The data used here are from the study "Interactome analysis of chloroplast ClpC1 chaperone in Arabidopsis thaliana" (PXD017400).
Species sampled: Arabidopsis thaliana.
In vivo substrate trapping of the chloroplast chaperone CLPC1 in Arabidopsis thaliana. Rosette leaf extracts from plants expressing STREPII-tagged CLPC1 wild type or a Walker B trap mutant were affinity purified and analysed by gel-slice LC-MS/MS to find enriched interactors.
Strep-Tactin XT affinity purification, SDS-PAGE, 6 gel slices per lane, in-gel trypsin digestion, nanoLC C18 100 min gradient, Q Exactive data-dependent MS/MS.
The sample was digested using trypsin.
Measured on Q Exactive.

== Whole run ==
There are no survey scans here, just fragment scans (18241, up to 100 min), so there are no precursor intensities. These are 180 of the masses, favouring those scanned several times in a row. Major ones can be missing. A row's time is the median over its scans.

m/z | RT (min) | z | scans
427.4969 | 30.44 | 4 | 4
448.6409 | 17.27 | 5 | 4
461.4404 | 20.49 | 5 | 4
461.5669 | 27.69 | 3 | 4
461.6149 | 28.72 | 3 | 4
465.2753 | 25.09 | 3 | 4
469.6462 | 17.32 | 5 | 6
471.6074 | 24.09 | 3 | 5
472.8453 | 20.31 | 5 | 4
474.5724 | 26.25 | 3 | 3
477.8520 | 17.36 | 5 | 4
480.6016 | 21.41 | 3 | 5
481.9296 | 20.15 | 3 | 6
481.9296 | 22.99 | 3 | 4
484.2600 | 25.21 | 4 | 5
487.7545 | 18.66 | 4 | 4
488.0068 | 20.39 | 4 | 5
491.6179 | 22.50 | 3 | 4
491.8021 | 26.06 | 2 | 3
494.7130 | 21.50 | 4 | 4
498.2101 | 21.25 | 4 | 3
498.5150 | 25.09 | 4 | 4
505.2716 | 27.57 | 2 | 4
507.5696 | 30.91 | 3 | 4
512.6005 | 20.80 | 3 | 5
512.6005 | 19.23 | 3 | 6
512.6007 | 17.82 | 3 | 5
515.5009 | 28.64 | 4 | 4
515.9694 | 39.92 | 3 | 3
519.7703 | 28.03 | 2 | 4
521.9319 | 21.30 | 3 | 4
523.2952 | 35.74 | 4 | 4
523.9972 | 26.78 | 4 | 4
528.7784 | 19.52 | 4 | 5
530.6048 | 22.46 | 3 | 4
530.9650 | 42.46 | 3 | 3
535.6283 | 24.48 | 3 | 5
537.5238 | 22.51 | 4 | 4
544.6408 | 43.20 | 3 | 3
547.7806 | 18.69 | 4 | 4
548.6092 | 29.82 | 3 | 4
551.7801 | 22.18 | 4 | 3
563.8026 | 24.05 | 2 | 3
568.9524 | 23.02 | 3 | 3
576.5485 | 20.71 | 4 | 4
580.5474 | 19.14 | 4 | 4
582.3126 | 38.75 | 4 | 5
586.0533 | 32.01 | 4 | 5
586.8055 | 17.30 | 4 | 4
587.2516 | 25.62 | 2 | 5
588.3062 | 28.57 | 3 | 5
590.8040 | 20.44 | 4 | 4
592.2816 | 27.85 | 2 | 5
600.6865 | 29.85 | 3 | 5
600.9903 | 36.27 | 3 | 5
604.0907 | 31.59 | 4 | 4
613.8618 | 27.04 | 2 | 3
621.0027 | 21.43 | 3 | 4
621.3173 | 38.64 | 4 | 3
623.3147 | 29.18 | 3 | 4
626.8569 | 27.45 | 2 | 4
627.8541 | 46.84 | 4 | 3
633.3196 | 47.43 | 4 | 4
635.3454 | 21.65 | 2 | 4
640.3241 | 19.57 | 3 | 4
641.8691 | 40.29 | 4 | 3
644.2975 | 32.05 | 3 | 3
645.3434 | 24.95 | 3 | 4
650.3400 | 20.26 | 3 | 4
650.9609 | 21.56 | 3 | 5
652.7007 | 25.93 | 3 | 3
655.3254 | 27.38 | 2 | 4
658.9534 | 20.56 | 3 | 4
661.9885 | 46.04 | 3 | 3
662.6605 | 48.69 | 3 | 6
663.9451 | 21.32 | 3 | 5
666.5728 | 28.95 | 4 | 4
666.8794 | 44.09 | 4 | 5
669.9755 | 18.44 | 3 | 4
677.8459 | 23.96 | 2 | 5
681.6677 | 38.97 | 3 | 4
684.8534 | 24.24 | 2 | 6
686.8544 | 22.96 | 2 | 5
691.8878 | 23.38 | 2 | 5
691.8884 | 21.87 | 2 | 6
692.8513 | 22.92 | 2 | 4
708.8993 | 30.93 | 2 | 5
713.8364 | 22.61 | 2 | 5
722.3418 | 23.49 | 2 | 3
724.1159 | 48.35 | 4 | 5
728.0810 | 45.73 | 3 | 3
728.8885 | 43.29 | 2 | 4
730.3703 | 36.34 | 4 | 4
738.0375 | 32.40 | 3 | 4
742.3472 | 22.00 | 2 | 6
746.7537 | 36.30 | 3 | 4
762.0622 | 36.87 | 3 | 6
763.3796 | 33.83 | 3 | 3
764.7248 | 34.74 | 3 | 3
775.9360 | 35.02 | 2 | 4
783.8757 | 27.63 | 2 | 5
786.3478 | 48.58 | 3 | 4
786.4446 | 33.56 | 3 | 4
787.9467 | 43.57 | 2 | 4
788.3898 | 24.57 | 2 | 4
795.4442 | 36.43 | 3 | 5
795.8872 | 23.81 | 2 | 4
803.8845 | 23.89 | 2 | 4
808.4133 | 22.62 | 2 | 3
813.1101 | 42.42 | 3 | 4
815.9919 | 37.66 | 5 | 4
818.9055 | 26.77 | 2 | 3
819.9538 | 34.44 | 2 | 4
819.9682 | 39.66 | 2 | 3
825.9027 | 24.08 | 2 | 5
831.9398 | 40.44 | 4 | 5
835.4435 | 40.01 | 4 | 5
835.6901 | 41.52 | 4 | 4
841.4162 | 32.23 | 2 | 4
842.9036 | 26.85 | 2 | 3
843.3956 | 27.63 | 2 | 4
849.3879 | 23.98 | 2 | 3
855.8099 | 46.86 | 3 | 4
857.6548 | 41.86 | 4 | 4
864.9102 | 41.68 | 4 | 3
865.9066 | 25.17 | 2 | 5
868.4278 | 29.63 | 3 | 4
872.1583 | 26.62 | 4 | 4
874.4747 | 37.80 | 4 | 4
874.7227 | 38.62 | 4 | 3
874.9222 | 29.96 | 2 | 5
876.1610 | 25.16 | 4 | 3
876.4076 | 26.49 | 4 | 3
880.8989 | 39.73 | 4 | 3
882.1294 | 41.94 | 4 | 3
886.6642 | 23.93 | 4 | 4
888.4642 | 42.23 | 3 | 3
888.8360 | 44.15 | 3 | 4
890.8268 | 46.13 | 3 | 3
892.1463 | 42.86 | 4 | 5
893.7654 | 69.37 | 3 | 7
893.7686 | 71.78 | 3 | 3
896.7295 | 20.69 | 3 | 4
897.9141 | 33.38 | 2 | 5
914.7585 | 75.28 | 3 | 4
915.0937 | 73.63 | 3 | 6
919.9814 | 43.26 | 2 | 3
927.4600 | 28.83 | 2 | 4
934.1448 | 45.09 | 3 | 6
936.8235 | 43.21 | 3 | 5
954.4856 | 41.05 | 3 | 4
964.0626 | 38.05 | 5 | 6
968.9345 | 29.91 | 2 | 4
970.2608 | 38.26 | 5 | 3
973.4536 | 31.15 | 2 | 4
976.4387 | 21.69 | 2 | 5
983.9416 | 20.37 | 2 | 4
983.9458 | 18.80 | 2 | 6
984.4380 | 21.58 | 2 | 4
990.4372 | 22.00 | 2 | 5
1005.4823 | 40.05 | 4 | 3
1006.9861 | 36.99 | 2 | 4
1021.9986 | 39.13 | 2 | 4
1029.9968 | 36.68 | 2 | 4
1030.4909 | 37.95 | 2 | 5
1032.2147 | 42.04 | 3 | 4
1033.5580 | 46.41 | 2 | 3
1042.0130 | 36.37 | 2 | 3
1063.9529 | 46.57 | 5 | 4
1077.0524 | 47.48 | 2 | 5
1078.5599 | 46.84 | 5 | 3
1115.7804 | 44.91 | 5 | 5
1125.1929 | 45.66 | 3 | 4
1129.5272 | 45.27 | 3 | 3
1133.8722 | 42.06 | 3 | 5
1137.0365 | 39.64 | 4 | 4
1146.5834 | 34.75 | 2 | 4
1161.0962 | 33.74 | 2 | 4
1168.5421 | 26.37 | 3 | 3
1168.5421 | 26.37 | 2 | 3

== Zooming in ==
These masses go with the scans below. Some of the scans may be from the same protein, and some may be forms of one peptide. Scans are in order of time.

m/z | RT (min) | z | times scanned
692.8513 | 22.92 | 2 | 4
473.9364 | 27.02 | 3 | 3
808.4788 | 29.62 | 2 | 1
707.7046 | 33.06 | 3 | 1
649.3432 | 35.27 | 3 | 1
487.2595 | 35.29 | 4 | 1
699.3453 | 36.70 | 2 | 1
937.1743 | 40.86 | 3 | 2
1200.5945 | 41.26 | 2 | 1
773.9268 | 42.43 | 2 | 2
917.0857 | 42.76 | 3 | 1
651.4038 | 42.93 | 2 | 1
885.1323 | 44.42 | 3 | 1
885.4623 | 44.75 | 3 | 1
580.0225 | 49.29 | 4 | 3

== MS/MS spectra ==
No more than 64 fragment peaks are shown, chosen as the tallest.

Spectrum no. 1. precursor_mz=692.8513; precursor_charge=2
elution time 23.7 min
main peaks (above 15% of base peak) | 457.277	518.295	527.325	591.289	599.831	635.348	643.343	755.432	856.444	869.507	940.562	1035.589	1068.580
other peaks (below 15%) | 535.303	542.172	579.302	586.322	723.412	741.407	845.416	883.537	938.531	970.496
Peak assignments: no ion series assigned
Putative peptide: none found

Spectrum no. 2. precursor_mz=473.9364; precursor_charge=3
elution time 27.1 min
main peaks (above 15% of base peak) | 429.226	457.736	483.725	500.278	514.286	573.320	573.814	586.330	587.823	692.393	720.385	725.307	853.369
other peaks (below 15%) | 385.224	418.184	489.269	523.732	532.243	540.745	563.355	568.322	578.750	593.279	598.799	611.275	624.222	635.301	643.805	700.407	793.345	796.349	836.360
Peak assignments: 563.36 is y5, 700.41 is y6 +H, 573.32 is b5, 720.39 is b6 +F, 429.23 is b7(2+) +H, 457.74 is b8(2+) +G, 514.29 is b9(2+) +L, 692.39 is a6
Putative peptide: RVPYGFHGLFVK
Posterior probability: 0.90

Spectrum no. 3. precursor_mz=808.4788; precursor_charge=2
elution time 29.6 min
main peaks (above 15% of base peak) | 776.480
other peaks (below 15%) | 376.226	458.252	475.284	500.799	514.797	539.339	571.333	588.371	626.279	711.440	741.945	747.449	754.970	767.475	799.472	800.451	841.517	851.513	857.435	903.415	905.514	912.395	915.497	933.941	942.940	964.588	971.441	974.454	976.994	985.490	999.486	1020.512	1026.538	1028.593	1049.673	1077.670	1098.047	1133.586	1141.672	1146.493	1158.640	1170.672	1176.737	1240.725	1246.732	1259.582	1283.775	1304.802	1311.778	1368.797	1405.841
Peak assignments: 475.28 is y4, 588.37 is y5 +L, 915.50 is b8, 458.25 is b8(2+), 1028.59 is b9 +L, 514.80 is b9(2+), 1141.67 is b10 +L, 571.33 is b10(2+), 1368.80 is b12 +LN, 799.47 is p-18(2+)
Putative peptide: MKKSIETPLLLNTK
Posterior probability: 0.90

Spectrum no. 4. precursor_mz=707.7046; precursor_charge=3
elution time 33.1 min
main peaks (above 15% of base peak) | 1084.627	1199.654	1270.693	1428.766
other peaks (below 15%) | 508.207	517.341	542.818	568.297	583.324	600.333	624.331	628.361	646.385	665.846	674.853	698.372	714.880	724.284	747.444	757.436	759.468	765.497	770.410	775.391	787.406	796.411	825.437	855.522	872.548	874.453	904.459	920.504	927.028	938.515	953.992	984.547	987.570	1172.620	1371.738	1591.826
Peak assignments: 517.34 is y4, 646.39 is y5 +E, 759.47 is y6 +L, 872.55 is y7 +L, 987.57 is y8 +D, 1084.63 is y9 +P, 542.82 is y9(2+), 1199.65 is y10 +D, 600.33 is y10(2+), 1270.69 is y11 +A, 1371.74 is y12 +T, 1428.77 is y13 +G, 714.88 is y13(2+), 1591.83 is y14 +Y, 796.41 is y14(2+), 904.46 is y16(2+) +SE, 953.99 is y17(2+) +V, 628.36 is y5-18, 855.52 is y7-17, 787.41 is y14-18(2+), 568.30 is internal PDLLE
Putative peptide: TIVSEYGTADPDLLEEKLK
Posterior probability: 0.99

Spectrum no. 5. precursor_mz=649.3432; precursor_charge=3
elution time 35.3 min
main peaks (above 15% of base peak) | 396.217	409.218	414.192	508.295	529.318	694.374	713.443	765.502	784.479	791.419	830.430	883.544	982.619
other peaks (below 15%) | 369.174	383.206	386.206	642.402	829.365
Peak assignments: 409.22 is y3 +FSR, 508.30 is y4 +V, 694.37 is y5 +W, 791.42 is y6 +P, 396.22 is y6(2+)
Putative peptide: VKHWITFNEPWVFSR
Posterior probability: 0.90

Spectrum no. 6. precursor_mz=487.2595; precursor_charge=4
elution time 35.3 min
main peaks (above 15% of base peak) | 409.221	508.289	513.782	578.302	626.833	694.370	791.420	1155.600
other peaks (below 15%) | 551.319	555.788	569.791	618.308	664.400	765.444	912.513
Same neutral mass as scan 5, in a different charge state and at about the same time. Shared peaks include scan 5's y3, y4, y5 and y6.
Peak assignments: 409.22 is y3 +FSR, 508.29 is y4 +V, 694.37 is y5 +W, 791.42 is y6 +P, 664.40 is b5, 765.44 is b6 +T, 912.51 is b7 +F, 513.78 is b8(2+) +N, 1155.60 is b9 +E, 578.30 is b9(2+), 626.83 is b10(2+) +P, 569.79 is b9-17(2+)
Putative peptide: VKHWITFNEPWVFSR
Posterior probability: 0.99

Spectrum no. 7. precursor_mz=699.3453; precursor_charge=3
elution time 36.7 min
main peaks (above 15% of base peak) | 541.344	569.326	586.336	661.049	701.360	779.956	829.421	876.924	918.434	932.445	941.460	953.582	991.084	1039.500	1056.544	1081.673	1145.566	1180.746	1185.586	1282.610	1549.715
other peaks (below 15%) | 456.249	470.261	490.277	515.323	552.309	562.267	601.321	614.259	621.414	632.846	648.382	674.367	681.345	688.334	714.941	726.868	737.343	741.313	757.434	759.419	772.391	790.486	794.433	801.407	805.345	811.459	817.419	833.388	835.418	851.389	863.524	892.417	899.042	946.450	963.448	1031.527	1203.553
Peak assignments: 562.27 is y4, 805.35 is y6 +NE, 918.43 is y7 +I, 1031.53 is y8 +I, 1145.57 is y9 +N, 1282.61 is y10 +H, 726.87 is y12(2+) +GL, 876.92 is y15(2+) +GGW, 941.46 is y16(2+) +E, 932.45 is y16-18(2+)
Putative peptide: TLEGGWGLHNIINENDWK
Posterior probability: 0.99
Likely interfering peptide: ILENVELPSAFADVIVKPVNKPVTAK/4 at m/z 698.66, with 470.26 is b4, 515.32 is y5, 811.46 is b7, 953.58 is y9, 1081.67 is y10, 1180.75 is y11

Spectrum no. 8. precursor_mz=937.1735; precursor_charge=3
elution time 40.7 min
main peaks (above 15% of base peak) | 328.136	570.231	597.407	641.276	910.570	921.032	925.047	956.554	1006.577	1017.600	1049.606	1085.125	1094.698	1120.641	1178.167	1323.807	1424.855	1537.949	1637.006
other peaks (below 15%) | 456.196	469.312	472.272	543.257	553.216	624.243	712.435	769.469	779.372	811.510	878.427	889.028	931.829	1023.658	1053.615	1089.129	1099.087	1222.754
Peak assignments: 469.31 is y4, 597.41 is y5 +K, 712.44 is y6 +D, 811.51 is y7 +V, 910.57 is y8 +V, 1023.66 is y9 +I, 1094.70 is y10 +A, 1222.75 is y11 +Q, 1323.81 is y12 +T, 1424.86 is y13 +T, 1537.95 is y14 +L, 769.47 is y14(2+), 1637.01 is y15 +V, 921.03 is y17(2+) +GM[+15.9949], 956.55 is y18(2+) +A, 1049.61 is y20(2+) +SV, 1085.13 is y21(2+) +A, 1120.64 is y22(2+) +A, 328.14 is b3 +C[+39.9949]AL, 456.20 is b4 +Q, 570.23 is b5 +N, 641.28 is b6 +A, 1017.60 is y20-64(2+), 553.22 is b5-17, 624.24 is b6-17
Putative peptide: C[+39.9949]ALQNAASVAGM[+15.9949]VLTTQAIVVDKPKPK
Posterior probability: 0.70

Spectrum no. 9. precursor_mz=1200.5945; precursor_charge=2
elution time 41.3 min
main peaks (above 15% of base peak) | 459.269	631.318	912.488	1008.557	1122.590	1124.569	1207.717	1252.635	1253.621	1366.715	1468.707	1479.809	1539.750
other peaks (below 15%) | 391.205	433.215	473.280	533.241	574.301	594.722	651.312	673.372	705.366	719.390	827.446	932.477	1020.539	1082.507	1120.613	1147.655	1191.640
Peak assignments: 459.27 is y5, 574.30 is y6 +N[+0.9840], 631.32 is y7 +G, 912.49 is y10 +PAL, 1124.57 is y12 +PD, 1253.62 is y13 +E, 1468.71 is y15 +SQ, 1539.75 is y16 +A, 433.22 is b4, 932.48 is b9
Putative peptide: LGFDLESVASQEPDPALGN[+0.9840]GGLGR
Posterior probability: 0.90

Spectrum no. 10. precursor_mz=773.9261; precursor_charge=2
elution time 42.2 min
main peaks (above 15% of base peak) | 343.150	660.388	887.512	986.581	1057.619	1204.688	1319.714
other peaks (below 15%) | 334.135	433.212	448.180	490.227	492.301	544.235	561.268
Peak assignments: 660.39 is y6, 887.51 is y8 +IN, 986.58 is y9 +V, 1057.62 is y10 +A, 1204.69 is y11 +F, 1319.71 is y12 +D, 490.23 is b4, 561.27 is b5 +A, 433.21 is internal DFAV
Putative peptide: NLDFAVINPAFLGR
Posterior probability: 0.99

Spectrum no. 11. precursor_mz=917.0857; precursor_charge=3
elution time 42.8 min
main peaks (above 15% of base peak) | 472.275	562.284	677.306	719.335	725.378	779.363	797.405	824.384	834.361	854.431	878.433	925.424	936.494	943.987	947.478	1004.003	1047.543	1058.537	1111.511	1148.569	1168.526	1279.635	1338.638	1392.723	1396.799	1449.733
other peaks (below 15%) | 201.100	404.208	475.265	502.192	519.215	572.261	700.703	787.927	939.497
Peak assignments: 404.21 is y4, 562.28 is y6 +SA, 677.31 is y7 +D, 824.38 is y8 +F, 925.42 is y9 +T, 1111.51 is y10 +W, 1168.53 is y11 +G, 1338.64 is y13 +GL, 572.26 is b5, 719.34 is b6 +F, 834.36 is b7 +D
Putative peptide: DTVQQFDPYSETGLGWTFDSAEAGK
Posterior probability: 0.90

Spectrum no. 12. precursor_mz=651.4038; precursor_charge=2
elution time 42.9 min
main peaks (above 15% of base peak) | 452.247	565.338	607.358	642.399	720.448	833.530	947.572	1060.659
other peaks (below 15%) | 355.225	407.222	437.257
Peak assignments: 437.26 is y3 +VYR, 607.36 is y5 +GI, 720.45 is y6 +L, 833.53 is y7 +I, 947.57 is y8 +N, 1060.66 is y9 +L, 452.25 is b4-17, 565.34 is b5-17, 642.40 is p-18(2+)
Putative peptide: QLLNILGIVYR
Posterior probability: 0.99

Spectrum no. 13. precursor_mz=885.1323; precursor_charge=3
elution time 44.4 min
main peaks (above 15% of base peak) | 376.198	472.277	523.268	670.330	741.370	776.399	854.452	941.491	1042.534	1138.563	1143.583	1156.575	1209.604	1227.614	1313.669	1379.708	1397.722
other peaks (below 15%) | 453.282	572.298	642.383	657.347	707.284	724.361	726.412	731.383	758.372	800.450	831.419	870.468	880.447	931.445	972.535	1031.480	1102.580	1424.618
Peak assignments: 376.20 is y3 +SNR, 523.27 is y4 +F, 670.33 is y5 +F, 741.37 is y6 +A, 854.45 is y7 +L, 941.49 is y8 +S, 1042.53 is y9 +T, 1156.58 is y10 +N, 1227.61 is y11 +A, 1397.72 is y13 +GL, 776.40 is b7, 1143.58 is b11, 1313.67 is b13 +IG, 1138.56 is y10-18, 1209.60 is y11-18, 1379.71 is y13-18, 758.37 is b7-18
Putative peptide: VLTGQYNPVNGIGLANTSLAFFSNR
Posterior probability: 0.99

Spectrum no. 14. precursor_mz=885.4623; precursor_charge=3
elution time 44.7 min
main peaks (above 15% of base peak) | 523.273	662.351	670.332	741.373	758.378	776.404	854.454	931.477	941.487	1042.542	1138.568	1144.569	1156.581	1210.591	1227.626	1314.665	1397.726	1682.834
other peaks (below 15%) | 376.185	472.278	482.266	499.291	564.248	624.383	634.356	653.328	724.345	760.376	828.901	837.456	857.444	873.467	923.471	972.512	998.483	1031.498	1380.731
Relative to scan 13, the neutral mass is about 0.99 Da heavier. The peaks in common include that scan's y5, y6, y7, y8, y9, y10, y11 and y13. Shifted by that mass: scan 13's b11 to 1144.57, b13 to 1314.67.
Peak assignments: 523.27 is y4, 670.33 is y5 +F, 741.37 is y6 +A, 854.45 is y7 +L, 941.49 is y8 +S, 1042.54 is y9 +T, 1156.58 is y10 +N, 1227.63 is y11 +A, 1397.73 is y13 +GL, 1682.83 is y16 +N[+0.9840]GI, 499.29 is b5, 662.35 is b6 +Y, 776.40 is b7 +N, 873.47 is b8 +P, 972.51 is b9 +V, 1144.57 is b11 +N[+0.9840]G, 1314.67 is b13 +IG, 724.35 is y6-17, 923.47 is y8-18, 1138.57 is y10-18, 1210.59 is y11-17, 931.48 is y18-17(2+), 482.27 is b5-17, 758.38 is b7-18, 634.36 is a6
Putative peptide: VLTGQYNPVN[+0.9840]GIGLANTSLAFFSNR
Posterior probability: 0.95

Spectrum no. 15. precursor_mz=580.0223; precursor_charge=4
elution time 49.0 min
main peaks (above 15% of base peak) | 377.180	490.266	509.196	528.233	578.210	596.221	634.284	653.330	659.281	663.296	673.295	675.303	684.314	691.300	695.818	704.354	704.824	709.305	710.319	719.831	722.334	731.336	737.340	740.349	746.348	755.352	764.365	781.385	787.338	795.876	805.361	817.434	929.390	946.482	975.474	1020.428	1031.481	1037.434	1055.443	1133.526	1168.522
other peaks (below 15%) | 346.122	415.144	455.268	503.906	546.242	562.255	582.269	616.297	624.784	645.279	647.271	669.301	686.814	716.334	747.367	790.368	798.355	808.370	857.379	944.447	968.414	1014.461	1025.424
Peak assignments: no ion series assigned
Putative peptide: not identified

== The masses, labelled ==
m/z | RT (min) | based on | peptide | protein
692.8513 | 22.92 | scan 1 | not assigned | -
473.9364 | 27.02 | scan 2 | RVPYGFHGLFVK | CCD4
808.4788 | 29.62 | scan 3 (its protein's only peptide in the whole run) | MKKSIETPLLLNTK | DTX9 (rests on one peptide)
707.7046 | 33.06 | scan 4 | TIVSEYGTADPDLLEEKLK | PHS1
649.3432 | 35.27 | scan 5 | VKHWITFNEPWVFSR | BGLU18 (or a close relative)
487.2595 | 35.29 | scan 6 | VKHWITFNEPWVFSR | BGLU18 (or a close relative)
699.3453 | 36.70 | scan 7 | TLEGGWGLHNIINENDWK | SS2
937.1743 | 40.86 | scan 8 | C[+39.9949]ALQNAASVAGM[+15.9949]VLTTQAIVVDKPKPK (uncertain) | CPN60A1, if the peptide is right
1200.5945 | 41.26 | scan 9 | LGFDLESVASQEPDPALGN[+0.9840]GGLGR | PHS1
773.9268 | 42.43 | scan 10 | NLDFAVINPAFLGR | CCD4
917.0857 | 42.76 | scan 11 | DTVQQFDPYSETGLGWTFDSAEAGK | SS2
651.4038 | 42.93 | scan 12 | QLLNILGIVYR | PHS1
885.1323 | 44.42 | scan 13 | VLTGQYNPVNGIGLANTSLAFFSNR | CCD4
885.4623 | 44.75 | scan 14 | VLTGQYNPVN[+0.9840]GIGLANTSLAFFSNR | CCD4
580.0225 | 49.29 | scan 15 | not assigned | -

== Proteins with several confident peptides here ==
- Scans 2, 10, 13 and 14: 3 peptides of Probable carotenoid cleavage dioxygenase 4, chloroplastic (CCD4, O49675). These scans cover residues 223-247, 462-475 and 577-588 of its 595 residues.
- Scans 4, 9 and 12: 3 peptides of Alpha-glucan phosphorylase 1 (PHS1, Q9LIB2). These scans cover residues 184-207, 479-497 and 700-710 of its 962 residues.
- Scans 7 and 11: 2 peptides of Starch synthase 2, chloroplastic/amyloplastic (SS2, Q9MAC8). These scans cover residues 532-549 and 717-741 of its 792 residues.